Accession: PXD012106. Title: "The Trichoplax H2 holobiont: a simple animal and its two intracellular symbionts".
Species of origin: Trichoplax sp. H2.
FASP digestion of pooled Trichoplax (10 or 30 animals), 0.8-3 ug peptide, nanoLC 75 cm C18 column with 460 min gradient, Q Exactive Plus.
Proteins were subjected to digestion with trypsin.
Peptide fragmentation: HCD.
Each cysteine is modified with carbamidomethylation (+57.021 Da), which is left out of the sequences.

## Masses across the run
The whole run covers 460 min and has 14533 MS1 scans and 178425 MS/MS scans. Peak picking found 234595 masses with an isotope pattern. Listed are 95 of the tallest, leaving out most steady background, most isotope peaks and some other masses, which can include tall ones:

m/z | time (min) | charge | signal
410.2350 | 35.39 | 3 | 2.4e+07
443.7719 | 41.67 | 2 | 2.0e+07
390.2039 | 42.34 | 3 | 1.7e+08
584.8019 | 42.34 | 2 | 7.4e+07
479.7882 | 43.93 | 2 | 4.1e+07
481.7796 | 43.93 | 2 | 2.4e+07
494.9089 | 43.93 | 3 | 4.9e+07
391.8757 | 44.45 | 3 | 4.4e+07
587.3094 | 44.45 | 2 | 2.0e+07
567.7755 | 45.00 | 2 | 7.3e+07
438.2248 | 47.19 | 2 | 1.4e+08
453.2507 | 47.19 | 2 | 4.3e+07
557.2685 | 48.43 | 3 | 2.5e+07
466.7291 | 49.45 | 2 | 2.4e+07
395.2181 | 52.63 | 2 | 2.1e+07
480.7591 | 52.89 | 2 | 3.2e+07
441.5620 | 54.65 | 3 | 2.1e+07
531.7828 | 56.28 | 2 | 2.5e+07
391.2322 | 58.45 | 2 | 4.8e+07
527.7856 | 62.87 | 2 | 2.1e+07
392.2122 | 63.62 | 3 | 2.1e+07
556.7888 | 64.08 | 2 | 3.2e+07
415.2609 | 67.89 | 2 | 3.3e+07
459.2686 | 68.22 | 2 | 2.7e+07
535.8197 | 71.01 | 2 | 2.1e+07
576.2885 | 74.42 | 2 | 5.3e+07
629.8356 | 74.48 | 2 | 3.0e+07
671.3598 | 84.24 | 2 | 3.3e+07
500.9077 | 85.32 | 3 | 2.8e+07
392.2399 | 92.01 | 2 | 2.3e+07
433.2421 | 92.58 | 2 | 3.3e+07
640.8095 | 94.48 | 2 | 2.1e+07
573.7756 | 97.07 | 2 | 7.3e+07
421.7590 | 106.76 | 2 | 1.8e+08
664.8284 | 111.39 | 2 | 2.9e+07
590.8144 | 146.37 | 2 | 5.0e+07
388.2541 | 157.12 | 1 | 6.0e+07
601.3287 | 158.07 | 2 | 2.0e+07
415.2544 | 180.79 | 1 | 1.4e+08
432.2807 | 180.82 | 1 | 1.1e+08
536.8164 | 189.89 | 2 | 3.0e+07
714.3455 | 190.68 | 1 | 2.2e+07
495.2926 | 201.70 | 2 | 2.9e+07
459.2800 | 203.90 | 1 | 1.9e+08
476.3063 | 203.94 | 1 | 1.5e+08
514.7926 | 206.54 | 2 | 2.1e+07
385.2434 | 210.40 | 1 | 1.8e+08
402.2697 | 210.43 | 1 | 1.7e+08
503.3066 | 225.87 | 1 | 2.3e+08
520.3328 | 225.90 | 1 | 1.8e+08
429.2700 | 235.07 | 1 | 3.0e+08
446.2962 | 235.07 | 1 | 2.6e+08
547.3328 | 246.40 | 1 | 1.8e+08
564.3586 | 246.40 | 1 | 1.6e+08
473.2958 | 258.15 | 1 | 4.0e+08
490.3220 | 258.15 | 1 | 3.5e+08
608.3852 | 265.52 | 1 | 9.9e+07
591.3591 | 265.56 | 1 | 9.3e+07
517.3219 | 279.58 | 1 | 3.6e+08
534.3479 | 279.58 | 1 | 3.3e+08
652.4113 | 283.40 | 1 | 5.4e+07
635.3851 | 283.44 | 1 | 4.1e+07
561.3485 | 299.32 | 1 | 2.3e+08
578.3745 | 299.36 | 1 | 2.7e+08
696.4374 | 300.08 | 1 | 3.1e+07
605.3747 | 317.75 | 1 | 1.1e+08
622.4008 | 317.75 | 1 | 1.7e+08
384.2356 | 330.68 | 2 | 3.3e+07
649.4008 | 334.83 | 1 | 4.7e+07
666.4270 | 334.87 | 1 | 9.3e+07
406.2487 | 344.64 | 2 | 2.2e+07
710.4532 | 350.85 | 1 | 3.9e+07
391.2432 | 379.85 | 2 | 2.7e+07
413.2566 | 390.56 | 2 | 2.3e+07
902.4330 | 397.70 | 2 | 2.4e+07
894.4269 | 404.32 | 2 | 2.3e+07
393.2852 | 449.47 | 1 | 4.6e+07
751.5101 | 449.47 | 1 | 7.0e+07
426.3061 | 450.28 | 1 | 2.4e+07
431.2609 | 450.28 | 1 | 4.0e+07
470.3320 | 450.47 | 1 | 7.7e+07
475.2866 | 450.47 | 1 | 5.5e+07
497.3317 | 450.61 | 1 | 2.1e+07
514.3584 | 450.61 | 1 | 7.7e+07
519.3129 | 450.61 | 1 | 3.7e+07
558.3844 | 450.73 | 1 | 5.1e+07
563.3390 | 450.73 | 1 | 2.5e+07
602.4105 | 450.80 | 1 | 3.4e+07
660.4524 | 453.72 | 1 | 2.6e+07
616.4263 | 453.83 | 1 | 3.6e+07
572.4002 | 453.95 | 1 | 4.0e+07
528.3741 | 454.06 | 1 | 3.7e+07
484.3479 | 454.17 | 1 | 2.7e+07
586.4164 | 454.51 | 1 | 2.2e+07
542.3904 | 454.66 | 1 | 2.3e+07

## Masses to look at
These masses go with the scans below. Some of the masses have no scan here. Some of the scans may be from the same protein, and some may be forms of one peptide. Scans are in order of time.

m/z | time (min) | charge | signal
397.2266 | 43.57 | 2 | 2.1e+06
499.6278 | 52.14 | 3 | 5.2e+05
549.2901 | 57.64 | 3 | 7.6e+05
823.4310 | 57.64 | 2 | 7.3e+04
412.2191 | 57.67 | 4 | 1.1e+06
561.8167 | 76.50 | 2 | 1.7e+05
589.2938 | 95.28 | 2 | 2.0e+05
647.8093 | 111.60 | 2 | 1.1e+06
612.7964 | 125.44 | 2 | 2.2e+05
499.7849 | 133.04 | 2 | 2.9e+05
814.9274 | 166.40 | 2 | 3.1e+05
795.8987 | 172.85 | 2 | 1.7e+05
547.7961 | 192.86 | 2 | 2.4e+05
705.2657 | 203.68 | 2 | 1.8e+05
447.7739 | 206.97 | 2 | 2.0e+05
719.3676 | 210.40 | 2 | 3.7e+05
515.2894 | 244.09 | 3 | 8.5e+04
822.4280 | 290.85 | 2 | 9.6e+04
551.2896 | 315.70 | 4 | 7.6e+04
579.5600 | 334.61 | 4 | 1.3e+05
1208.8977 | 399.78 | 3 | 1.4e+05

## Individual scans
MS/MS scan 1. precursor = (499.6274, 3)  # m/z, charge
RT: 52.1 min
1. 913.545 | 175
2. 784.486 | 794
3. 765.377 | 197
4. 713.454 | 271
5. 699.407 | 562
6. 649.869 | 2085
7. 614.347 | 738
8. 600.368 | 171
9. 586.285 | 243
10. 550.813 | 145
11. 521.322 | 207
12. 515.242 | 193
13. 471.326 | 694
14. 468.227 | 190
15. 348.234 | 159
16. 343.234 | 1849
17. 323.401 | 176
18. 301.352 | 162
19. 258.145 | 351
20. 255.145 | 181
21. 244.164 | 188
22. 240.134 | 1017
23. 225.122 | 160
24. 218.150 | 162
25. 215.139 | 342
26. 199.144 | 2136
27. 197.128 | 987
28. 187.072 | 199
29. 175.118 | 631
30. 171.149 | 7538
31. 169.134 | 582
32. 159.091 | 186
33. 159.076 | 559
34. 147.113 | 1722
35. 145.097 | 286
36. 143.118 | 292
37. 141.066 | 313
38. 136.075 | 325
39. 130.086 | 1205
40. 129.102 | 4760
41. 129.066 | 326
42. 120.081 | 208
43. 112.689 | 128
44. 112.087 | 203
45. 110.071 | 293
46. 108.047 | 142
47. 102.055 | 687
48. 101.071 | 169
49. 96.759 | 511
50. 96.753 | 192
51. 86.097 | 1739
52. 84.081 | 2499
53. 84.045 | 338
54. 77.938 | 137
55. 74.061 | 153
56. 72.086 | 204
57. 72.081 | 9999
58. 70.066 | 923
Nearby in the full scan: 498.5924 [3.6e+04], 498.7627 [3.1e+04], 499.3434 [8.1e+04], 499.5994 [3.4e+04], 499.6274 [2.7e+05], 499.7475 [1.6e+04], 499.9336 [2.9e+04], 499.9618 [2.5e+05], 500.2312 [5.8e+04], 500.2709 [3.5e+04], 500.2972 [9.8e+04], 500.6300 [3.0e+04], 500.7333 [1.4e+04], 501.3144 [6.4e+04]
Match: VVAGEKEAIEKPVK
Assignment confidence: very high
Interpreted peaks: imm(V) (72.081); a2 (171.149); y1-H2O (129.102); imm(K-NH3) (84.081); b2 (199.144); y12²⁺ (649.869); y3 (343.234); imm(L/I) (86.097); y1 (147.113); y1-NH3 (130.086); internal EK-H2O (240.134); internal PV (197.128); imm(P) (70.066); y7 (784.486); y11²⁺ (614.347); y4 (471.326); imm(E) (102.055); internal PV-CO (169.134); y13²⁺ (699.407); internal GE-CO (159.076); internal EK (258.145); imm(E-H2O) (84.045); internal AG (129.066); y6 (713.454); y9²⁺ (521.322); internal GE (187.072); y8 (913.545); y5 (600.368); internal AG-CO (101.071); y1²⁺ (74.061)

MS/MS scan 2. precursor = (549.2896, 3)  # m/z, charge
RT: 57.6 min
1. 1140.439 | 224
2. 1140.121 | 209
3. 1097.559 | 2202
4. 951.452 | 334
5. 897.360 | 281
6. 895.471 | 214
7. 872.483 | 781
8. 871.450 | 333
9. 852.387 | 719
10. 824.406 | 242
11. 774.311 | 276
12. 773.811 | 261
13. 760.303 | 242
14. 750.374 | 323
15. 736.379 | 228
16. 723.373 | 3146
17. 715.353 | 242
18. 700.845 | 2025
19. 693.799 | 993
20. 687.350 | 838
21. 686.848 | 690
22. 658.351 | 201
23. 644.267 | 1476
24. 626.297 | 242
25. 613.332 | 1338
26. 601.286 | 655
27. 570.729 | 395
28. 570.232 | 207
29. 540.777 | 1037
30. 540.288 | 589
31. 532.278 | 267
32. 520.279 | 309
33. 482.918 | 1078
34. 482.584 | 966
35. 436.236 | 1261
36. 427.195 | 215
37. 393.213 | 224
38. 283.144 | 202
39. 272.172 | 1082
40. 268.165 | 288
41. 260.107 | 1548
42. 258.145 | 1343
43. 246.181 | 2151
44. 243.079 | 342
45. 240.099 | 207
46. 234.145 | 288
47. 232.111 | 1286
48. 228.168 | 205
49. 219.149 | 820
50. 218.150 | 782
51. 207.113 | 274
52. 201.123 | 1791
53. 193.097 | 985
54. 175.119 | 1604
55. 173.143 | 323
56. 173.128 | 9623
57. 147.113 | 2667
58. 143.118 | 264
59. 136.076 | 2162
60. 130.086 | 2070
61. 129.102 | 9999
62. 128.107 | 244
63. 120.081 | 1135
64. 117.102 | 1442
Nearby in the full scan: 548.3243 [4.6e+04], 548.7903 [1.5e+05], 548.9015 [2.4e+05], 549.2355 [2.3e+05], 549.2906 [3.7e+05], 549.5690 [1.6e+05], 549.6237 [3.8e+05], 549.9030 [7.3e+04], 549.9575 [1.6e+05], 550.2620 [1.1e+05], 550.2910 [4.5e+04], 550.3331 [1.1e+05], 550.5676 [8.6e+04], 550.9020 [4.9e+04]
Match: SLGYKPEERPNEVK
Assignment confidence: very high
Interpreted peaks: y1-H2O (129.102); a2 (173.128); y12²⁺ (723.373); y1 (147.113); y9 (1097.559); imm(Y) (136.076); y2 (246.181); y1-NH3 (130.086); b12²⁺ (700.845); b2 (201.123); b3 (258.145); y10²⁺ (613.332); y7²⁺ (436.236); y12³⁺ iso1 (482.918); y12³⁺ (482.584); b13²⁺ (750.374); y13³⁺ (520.279); b5-NH3 (532.278); y2-H2O (228.168)

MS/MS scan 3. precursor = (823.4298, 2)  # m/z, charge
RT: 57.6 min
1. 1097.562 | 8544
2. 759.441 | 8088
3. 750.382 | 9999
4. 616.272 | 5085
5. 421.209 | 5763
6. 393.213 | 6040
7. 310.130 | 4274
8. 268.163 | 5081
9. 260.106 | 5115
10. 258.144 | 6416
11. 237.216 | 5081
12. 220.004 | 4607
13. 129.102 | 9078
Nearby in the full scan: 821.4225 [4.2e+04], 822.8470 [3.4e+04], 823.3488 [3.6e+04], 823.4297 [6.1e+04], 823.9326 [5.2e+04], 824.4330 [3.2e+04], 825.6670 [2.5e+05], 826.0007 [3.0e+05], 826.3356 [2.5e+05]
The same neutral mass as scan 2, in a different charge state and at about the same time. The peaks in common include scan 2's b3, b13²⁺ and y9.
Match: SLGYKPEERPNEVK
Assignment confidence: high
Interpreted peaks: b13²⁺ (750.382); y1-H2O (129.102); y9 (1097.562); b3 (258.144); a4 (393.213); b4 (421.209)

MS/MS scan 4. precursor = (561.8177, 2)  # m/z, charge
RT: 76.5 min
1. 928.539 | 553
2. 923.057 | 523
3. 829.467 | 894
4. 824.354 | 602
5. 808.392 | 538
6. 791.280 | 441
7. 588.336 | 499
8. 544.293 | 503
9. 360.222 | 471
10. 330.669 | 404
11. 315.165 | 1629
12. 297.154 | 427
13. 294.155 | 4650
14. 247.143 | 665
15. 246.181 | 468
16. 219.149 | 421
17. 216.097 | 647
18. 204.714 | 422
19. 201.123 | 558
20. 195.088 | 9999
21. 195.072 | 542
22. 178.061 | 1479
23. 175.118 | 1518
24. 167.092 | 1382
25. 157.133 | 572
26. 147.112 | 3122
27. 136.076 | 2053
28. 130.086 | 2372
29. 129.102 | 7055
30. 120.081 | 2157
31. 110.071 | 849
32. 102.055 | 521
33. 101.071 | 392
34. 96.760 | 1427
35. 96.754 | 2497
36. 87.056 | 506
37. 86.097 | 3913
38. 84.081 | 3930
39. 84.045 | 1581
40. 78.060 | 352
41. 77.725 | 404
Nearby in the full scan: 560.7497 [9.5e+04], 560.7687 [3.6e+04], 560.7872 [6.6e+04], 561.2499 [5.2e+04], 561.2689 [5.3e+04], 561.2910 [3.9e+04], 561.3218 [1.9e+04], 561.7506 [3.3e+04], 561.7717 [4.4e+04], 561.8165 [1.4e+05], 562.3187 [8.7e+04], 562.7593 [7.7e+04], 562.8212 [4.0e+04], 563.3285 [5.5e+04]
Match: GHVIQIDNVK
Assignment confidence: very high
Interpreted peaks: b2 (195.088); y1-H2O (129.102); b3 (294.155); imm(K-NH3) (84.081); imm(L/I) (86.097); y1 (147.112); y1-NH3 (130.086); imm(Q-NH3) (84.045); a2 (167.092); y7 (829.467); imm(H) (110.071); y8 (928.539); imm(N) (87.056); y5 (588.336); y3 (360.222); y2 (246.181); imm(Q) (101.071)

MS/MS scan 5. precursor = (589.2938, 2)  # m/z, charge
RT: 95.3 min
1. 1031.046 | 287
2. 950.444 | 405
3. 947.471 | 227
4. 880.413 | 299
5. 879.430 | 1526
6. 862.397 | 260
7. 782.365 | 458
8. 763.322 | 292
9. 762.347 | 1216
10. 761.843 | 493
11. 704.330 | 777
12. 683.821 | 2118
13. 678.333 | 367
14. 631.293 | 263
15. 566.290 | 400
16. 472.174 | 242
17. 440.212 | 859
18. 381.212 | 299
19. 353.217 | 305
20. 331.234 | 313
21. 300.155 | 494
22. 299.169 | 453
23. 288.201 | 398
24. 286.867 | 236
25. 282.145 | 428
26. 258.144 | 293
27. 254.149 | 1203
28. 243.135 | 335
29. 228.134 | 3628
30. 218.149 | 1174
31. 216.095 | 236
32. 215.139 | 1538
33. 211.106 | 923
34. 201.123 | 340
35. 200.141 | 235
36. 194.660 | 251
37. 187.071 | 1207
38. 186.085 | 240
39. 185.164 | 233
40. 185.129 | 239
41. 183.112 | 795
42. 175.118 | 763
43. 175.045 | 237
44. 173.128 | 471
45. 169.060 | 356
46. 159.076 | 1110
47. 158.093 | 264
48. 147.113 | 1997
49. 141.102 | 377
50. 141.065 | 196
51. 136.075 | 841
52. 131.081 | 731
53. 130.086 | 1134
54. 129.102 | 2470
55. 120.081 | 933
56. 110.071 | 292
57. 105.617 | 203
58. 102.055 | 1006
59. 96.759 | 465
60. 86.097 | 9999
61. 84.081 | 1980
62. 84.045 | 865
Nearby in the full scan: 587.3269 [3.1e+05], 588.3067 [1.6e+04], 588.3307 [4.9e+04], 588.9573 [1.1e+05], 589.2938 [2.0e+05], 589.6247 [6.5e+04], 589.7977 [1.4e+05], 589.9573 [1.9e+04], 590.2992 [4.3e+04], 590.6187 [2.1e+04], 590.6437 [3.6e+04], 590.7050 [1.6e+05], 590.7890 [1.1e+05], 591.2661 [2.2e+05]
Match: LNAPSEGFNTK
Assignment confidence: high
Interpreted peaks: imm(L/I) (86.097); b2 (228.134); y1-H2O (129.102); y1 (147.113); imm(K-NH3) (84.081); internal EG (187.071); y1-NH3 (130.086); internal EG-CO (159.076); imm(E) (102.055); imm(F) (120.081); b2-NH3 (211.106); imm(E-H2O) (84.045); y8²⁺ (440.212); y7 (782.365); b3 (299.169); b3-NH3 (282.145); y9 (950.444); y5 (566.290); internal EG-H2O (169.060); internal NA-CO (158.093); y8-NH3 (862.397); internal NA (186.085); internal NT (216.095); a2 (200.141)

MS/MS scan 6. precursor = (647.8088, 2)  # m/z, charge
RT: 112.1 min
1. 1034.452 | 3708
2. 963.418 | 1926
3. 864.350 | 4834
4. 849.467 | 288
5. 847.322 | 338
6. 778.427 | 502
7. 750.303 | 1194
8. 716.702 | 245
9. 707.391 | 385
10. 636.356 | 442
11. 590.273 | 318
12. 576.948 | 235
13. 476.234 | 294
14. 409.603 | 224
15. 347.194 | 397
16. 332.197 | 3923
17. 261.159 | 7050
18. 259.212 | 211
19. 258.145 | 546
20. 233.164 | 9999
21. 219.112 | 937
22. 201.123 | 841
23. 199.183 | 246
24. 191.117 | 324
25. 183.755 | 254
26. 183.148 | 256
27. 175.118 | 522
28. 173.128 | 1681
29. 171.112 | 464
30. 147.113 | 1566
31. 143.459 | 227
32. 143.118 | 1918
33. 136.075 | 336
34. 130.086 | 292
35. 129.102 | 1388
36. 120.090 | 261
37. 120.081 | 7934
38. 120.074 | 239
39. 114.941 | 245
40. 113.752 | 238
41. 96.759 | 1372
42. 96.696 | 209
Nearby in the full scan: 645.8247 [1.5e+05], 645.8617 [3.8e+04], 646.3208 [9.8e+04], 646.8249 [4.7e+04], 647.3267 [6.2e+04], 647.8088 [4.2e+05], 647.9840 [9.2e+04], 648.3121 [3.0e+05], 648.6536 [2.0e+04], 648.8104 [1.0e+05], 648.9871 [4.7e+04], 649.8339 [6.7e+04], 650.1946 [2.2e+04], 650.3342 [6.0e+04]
Match: LFAVNCNEAEK
Assignment confidence: very high
Interpreted peaks: a2 (233.164); imm(F) (120.081); b2 (261.159); y7 (864.350); b3 (332.197); y9 (1034.452); y8 (963.418); internal AV-CO (143.118); y1 (147.113); y1-H2O (129.102); y6 (750.303); internal FA (219.112); y2-H2O (258.145); internal AV (171.112); y3 (347.194); y7-NH3 (847.322); internal FA-CO (191.117); y5 (590.273); y4 (476.234); y1-NH3 (130.086)

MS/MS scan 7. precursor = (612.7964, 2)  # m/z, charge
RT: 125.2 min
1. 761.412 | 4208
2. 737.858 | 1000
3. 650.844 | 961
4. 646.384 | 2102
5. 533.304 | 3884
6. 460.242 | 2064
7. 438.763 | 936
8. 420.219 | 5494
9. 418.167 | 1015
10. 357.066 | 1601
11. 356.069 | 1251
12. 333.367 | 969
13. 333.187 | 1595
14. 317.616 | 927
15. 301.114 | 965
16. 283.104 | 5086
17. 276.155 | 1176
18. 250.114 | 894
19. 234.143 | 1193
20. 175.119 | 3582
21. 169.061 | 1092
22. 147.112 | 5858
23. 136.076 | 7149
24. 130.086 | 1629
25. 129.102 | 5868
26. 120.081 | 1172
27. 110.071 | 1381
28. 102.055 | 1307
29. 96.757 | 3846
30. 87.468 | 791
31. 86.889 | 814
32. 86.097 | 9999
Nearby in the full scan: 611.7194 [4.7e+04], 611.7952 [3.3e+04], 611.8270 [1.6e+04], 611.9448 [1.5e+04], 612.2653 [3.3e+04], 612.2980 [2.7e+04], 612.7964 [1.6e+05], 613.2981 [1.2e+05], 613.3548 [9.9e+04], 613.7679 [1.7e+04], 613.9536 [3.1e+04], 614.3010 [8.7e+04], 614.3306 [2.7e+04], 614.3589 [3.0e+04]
Match: EGNYDIISGTR
Assignment confidence: very high
Interpreted peaks: imm(L/I) (86.097); imm(Y) (136.076); y4 (420.219); b3-H2O (283.104); y7 (761.412); y5 (533.304); y1 (175.119); y6 (646.384); y3 (333.187); a1 (102.055); b2-H2O (169.061); b3 (301.114)

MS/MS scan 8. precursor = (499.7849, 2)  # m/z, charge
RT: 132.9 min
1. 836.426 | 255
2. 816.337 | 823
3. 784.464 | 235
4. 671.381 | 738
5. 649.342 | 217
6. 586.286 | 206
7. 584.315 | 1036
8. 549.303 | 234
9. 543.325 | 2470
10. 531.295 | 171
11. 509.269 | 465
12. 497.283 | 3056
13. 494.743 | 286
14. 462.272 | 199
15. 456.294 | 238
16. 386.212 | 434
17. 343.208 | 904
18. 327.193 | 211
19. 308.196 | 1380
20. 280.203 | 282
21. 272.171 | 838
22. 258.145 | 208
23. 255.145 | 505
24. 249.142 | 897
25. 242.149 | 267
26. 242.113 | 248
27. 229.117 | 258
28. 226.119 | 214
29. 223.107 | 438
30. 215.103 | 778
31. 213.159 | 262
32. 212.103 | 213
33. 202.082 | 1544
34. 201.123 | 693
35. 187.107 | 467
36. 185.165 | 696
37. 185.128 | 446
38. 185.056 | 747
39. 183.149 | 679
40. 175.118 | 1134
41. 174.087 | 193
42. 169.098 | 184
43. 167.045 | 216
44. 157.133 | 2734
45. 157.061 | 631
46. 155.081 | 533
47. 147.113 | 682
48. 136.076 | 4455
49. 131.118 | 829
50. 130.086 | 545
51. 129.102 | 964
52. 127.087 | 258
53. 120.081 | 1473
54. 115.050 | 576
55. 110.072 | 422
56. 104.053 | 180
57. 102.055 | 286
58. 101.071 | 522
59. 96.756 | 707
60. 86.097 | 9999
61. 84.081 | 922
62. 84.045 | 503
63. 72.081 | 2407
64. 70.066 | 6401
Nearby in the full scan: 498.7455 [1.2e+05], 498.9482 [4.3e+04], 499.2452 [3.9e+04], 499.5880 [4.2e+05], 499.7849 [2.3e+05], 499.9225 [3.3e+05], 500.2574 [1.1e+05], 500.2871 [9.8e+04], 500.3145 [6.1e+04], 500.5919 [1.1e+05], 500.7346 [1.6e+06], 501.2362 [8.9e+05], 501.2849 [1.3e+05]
Match: VDLQSLPAR
Assignment confidence: high
Runners-up: VDLQSLAPR (very low)
The order of two neighbouring residues is in doubt.
Interpreted peaks under the best match: imm(L/I) (86.097); imm(P) (70.066); y5 (543.325); imm(V) (72.081); y1 (175.118); y3 (343.208); y5²⁺ (272.171); b2 (215.103); y6 (671.381); internal SL (201.123); imm(Q) (101.071); imm(Q-NH3) (84.045); a2 (187.107); internal LQ (242.149); internal DL (229.117); y4 (456.294); y7 (784.464); y6-H2O²⁺ (327.193); internal PA (169.098)

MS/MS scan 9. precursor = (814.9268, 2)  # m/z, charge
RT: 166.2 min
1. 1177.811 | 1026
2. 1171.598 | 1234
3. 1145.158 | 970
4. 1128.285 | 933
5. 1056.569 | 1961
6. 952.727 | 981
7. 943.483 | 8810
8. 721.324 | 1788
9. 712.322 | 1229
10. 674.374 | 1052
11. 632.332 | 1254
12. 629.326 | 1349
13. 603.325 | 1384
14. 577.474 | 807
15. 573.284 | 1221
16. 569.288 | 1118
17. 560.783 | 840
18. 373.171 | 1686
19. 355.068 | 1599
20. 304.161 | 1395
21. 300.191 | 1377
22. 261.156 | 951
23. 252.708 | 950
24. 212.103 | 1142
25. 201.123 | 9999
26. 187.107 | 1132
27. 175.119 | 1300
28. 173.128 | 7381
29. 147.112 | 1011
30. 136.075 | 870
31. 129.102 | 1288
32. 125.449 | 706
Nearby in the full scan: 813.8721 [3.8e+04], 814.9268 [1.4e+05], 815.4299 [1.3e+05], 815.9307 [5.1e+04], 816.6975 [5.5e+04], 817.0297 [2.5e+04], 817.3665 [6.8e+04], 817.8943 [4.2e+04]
Match: TVVSADLPVDGSQVNK
Assignment confidence: very high
Interpreted peaks: b2 (201.123); y9 (943.483); a2 (173.128); y10 (1056.569); internal VSAD (373.171); b3 (300.191); y1-H2O (129.102); y6 (632.332); y11 (1171.598); b6 (573.284); internal VS (187.107); y1 (147.112); y2 (261.156)

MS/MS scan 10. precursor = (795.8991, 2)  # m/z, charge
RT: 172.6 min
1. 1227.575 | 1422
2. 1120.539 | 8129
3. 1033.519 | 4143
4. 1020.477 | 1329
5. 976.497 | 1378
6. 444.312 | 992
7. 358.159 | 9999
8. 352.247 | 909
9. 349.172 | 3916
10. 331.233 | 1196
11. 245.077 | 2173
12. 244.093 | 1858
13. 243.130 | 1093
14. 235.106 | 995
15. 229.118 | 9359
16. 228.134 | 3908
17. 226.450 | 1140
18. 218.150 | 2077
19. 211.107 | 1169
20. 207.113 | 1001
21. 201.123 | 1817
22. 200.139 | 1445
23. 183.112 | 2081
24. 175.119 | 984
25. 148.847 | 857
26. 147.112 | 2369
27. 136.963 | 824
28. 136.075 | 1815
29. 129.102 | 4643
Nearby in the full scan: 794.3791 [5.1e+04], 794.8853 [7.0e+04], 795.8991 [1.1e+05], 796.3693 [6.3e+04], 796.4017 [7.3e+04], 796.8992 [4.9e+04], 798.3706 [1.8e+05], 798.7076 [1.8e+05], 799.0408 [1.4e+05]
Match: IDELSGSDDSQLLAK
Assignment confidence: very high
Interpreted peaks: b3 (358.159); b2 (229.118); y11 (1120.539); y1-H2O (129.102); y10 (1033.519); y1 (147.112); internal DE (245.077); y2 (218.150); a2 (201.123); y2-H2O (200.139); y9 (976.497); y3 (331.233); b2-H2O (211.107); y4 (444.312)

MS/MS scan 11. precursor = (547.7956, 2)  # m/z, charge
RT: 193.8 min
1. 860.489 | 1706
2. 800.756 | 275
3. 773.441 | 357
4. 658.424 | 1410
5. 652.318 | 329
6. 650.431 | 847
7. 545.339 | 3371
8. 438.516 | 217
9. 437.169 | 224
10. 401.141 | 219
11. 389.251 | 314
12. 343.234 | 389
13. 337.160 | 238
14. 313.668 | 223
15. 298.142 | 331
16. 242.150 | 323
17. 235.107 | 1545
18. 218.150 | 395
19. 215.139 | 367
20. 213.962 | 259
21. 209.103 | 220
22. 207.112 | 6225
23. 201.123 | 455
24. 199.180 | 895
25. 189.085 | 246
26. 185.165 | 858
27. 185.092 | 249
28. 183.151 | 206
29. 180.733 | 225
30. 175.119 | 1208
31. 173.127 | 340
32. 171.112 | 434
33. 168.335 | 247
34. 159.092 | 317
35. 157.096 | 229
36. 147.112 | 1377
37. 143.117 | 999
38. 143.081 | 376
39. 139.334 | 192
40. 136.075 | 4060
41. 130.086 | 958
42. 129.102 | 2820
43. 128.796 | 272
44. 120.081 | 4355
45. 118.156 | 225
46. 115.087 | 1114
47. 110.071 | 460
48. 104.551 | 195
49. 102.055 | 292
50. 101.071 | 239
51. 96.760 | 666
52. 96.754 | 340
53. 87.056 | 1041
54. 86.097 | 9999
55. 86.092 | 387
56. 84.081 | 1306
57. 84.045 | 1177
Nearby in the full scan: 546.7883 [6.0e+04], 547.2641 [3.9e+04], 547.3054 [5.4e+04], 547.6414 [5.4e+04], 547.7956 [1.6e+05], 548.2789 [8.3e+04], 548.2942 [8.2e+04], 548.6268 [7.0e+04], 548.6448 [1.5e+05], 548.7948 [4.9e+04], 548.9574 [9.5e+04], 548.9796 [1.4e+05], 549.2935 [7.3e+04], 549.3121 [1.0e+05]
Match: SFSDIGVTLR
Assignment confidence: very high
Interpreted peaks: imm(L/I) (86.097); a2 (207.112); imm(F) (120.081); y5 (545.339); internal GV-CO (129.102); y8 (860.489); b2 (235.107); y6 (658.424); y1 (175.119); internal IG-CO (143.117); internal VT (201.123); internal IG (171.112); internal TL (215.139); y7 (773.441); internal VT-CO (173.127); y3 (389.251); internal GV (157.096); b4 (437.169)

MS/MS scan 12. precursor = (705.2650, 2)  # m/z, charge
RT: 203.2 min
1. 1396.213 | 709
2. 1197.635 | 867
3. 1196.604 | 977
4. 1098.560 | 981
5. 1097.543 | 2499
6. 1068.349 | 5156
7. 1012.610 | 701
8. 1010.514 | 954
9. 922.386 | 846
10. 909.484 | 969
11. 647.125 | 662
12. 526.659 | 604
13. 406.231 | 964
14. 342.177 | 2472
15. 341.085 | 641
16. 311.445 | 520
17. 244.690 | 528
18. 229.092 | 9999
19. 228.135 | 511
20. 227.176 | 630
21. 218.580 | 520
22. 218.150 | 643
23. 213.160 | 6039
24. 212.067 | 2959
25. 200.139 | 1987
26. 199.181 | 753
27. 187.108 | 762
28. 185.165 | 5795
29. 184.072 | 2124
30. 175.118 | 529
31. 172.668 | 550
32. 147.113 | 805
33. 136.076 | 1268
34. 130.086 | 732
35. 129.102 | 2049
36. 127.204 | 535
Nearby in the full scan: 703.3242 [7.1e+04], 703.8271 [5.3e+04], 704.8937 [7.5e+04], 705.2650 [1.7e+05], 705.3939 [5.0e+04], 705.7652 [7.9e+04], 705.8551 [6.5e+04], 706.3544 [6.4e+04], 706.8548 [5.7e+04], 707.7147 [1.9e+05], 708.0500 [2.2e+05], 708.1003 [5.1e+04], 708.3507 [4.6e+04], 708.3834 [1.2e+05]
Match: no reliable match

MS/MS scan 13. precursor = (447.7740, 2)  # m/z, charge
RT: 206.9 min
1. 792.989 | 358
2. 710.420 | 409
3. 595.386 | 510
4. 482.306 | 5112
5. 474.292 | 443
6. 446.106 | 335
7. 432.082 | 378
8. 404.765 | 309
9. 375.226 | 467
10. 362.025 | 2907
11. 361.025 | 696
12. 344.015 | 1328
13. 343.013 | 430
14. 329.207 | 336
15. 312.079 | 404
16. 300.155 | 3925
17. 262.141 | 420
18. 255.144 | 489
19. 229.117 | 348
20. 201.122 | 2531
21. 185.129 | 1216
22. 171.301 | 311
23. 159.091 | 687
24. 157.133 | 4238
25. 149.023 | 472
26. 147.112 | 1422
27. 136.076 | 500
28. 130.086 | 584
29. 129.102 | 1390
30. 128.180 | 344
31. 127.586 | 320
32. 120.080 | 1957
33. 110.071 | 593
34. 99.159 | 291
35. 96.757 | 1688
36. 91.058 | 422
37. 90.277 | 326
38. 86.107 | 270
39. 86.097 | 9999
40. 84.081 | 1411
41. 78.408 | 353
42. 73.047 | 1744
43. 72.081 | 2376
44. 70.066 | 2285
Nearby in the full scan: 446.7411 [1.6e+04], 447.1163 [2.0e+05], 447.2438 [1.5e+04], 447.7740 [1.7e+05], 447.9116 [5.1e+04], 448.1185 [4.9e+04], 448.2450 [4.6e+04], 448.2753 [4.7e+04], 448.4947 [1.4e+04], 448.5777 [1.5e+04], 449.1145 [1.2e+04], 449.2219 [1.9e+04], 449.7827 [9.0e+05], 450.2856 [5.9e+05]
Match: ALDIPLPR
Assignment confidence: high
Interpreted peaks: imm(L/I) (86.097); y4 (482.306); a2 (157.133); b3 (300.155); internal LD-CO (201.122); imm(P) (70.066); b2 (185.129); y5 (595.386); y2-NH3 (255.144); y6 (710.420); internal LD (229.117)

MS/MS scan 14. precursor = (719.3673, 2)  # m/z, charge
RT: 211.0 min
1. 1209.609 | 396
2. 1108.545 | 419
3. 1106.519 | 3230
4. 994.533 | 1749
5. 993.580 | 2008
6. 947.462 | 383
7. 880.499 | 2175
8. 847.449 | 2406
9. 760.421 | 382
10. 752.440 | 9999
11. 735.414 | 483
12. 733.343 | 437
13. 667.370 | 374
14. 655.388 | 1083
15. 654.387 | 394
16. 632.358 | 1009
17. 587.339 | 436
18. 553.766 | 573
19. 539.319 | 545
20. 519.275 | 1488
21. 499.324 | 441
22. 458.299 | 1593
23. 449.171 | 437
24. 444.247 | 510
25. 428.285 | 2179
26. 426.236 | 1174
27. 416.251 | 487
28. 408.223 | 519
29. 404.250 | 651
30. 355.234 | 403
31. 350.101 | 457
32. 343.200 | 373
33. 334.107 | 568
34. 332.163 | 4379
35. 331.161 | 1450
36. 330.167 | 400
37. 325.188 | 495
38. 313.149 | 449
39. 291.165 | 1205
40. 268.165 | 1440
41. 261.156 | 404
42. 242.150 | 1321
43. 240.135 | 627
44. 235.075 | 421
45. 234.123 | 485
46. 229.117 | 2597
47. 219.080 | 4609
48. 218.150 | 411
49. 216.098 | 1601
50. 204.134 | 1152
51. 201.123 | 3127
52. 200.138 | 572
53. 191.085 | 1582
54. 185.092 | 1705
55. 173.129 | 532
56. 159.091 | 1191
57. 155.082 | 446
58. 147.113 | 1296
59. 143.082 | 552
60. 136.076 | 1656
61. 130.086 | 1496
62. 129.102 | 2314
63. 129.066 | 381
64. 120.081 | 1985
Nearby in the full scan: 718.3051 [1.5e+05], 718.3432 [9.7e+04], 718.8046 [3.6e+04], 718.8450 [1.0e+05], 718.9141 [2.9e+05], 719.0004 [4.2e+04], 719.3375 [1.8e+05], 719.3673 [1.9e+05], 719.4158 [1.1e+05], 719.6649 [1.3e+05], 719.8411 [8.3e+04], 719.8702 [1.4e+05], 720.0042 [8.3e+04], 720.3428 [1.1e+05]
Match: LDTNFSQIDLSGK
Assignment confidence: very high
Interpreted peaks: a2 (201.123); b2 (229.117); y8 (847.449); y1-H2O (129.102); imm(F) (120.081); y9 (994.533); y1-NH3 (130.086); y5 (519.275); y1 (147.113); y3 (291.165); y2 (204.134); y6 (632.358); y4 (404.250); y10 (1108.545); b3 (330.167); y11 (1209.609); y7 (760.421)

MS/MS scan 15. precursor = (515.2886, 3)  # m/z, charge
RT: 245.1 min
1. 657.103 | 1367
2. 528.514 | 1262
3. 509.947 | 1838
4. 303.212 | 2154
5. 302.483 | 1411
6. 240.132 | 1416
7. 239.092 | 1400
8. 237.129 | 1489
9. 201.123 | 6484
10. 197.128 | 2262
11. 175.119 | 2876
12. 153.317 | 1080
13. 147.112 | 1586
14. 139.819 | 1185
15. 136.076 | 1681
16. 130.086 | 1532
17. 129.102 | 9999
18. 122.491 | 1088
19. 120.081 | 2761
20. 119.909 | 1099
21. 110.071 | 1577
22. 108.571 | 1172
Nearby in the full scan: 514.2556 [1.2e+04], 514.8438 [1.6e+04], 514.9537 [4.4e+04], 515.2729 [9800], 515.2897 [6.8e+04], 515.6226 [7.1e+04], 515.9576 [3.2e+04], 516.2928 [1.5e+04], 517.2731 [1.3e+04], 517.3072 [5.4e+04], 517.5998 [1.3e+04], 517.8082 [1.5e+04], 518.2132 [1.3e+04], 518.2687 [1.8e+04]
Match: not identified

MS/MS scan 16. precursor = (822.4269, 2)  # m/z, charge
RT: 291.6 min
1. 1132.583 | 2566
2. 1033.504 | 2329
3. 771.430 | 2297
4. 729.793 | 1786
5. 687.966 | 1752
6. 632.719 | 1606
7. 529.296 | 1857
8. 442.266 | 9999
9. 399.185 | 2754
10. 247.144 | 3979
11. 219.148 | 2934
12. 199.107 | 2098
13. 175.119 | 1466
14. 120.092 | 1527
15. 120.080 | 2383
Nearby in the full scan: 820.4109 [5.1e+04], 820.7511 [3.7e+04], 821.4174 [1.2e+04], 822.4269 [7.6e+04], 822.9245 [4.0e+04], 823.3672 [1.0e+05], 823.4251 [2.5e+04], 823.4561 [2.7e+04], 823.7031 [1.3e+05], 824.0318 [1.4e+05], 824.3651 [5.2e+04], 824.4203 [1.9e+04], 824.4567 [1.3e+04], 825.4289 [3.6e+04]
Match: TPEALVDFLESPPTK
Assignment confidence: very high
Interpreted peaks: y4 (442.266); b4 (399.185); y10 (1132.583); imm(F) (120.080); y9 (1033.504); y7 (771.430); b2 (199.107); y5 (529.296)

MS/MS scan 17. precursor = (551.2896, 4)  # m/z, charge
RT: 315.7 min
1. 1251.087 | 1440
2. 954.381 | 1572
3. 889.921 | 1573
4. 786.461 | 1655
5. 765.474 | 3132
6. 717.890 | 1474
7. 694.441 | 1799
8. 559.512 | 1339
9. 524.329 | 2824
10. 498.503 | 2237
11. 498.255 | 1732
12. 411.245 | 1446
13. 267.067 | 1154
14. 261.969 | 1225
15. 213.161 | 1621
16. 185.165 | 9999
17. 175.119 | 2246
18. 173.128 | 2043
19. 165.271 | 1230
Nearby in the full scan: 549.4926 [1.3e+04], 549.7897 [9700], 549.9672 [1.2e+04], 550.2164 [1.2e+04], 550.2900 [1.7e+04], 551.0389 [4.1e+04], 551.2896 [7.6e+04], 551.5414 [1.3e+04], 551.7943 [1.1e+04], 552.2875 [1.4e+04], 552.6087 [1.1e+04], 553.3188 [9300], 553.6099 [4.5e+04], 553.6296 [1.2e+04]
Match: no confident match

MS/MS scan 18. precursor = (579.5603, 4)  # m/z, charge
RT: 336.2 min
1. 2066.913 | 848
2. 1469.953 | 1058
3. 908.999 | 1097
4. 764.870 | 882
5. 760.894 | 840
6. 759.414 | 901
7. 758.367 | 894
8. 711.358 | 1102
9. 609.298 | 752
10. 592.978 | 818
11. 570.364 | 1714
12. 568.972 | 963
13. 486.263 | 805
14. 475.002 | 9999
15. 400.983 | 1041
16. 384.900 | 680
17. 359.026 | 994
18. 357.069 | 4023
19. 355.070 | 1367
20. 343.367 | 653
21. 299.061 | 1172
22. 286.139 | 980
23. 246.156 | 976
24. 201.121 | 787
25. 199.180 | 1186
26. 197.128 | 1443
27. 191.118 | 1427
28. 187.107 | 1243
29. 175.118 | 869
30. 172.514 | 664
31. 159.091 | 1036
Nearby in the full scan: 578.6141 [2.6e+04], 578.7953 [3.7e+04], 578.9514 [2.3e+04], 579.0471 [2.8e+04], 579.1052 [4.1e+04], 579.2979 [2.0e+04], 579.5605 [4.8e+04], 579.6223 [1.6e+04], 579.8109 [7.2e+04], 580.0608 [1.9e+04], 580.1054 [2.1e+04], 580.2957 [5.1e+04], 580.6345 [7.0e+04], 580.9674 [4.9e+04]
Match: no reliable match

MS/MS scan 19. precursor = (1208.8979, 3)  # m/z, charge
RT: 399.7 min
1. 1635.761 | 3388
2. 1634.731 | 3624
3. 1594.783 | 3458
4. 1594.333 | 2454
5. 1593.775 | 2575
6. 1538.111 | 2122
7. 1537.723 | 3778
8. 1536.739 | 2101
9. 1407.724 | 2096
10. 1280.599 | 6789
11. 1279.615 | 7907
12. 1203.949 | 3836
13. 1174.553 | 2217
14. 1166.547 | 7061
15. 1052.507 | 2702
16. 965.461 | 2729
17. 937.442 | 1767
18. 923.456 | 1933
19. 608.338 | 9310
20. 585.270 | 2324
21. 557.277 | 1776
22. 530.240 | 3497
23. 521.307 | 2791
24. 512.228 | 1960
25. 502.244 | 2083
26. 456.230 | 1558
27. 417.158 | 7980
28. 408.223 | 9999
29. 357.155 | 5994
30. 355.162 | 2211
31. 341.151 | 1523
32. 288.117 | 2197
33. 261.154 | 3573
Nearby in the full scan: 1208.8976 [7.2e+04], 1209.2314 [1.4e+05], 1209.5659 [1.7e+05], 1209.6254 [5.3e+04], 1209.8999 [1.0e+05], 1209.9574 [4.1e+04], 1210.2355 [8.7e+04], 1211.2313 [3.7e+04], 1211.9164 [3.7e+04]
Match: TADEIVEFMKDPQEPMQVEQLDQEWSLFNK
Assignment confidence: high
Interpreted peaks: y3 (408.223); y5 (608.338); b4 (417.158); y10 (1279.615); y9 (1166.547); internal PMQ (357.155); y2 (261.154); b5 (530.240); y4 (521.307); internal PMQVE (585.270); internal PQE (355.162); b3 (288.117); y12 (1536.739); b5-H2O (512.228); y7 (923.456)

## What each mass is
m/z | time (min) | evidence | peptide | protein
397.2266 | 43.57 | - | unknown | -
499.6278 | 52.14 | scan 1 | VVAGEKEAIEKPVK | Protein dpy-30 homolog (B3S0M5)
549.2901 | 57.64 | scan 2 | SLGYKPEERPNEVK | Thioredoxin domain-containing protein (B3RQ72)
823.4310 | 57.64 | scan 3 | SLGYKPEERPNEVK | Thioredoxin domain-containing protein (B3RQ72)
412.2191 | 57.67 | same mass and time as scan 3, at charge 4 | SLGYKPEERPNEVK | Thioredoxin domain-containing protein (B3RQ72)
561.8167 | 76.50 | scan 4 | GHVIQIDNVK | Thioredoxin domain-containing protein (B3RQ72)
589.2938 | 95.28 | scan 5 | LNAPSEGFNTK | Uncharacterized protein (B3S9H9)
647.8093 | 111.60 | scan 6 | LFAVNCNEAEK | Thioredoxin domain-containing protein (B3RQ72)
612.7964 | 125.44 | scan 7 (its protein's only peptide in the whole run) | EGNYDIISGTR | Dolichol-phosphate mannosyltransferase subunit 1 (B3RVM2) (rests on one peptide)
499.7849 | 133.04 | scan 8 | VDLQSLPAR | Protein dpy-30 homolog (B3S0M5)
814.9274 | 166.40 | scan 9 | TVVSADLPVDGSQVNK | Thioredoxin domain-containing protein (B3RQ72)
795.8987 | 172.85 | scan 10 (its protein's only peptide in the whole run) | IDELSGSDDSQLLAK | Thioredoxin (B3SD59) (rests on one peptide)
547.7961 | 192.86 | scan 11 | SFSDIGVTLR | HMG box domain-containing protein (B3S2C1)
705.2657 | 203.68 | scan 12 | unknown | -
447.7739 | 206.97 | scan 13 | ALDIPLPR | Uncharacterized protein (B3S9H9)
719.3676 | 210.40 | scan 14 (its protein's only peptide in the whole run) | LDTNFSQIDLSGK | PB1 domain-containing protein (B3RYG5) (rests on one peptide)
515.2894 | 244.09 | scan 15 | unknown | -
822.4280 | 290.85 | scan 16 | TPEALVDFLESPPTK | Thioredoxin domain-containing protein (B3RQ72)
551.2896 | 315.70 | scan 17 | unknown | -
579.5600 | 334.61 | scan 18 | unknown | -
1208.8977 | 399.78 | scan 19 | TADEIVEFMKDPQEPMQVEQLDQEWSLFNK | Thioredoxin domain-containing protein (B3RQ72)

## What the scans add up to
- Scans 1 and 8: 2 peptides of Protein dpy-30 homolog (TRIADDRAFT_57103, B3S0M5, Trichoplax adhaerens). These scans cover residues 37-50 and 53-61 of its 106 residues.
- Scans 2, 3, 4, 6, 9, 16 and 19: 6 peptides of Thioredoxin domain-containing protein (TRIADDRAFT_53799, B3RQ72, Trichoplax adhaerens). These scans cover residues 31-40, 301-330, 383-393, 433-446, 534-549 and 722-736 of its 794 residues.
- Scans 5 and 13: 2 peptides of Uncharacterized protein (TRIADDRAFT_60914, B3S9H9, Trichoplax adhaerens). These scans cover residues 9-19 and 1410-1417 of its 1452 residues.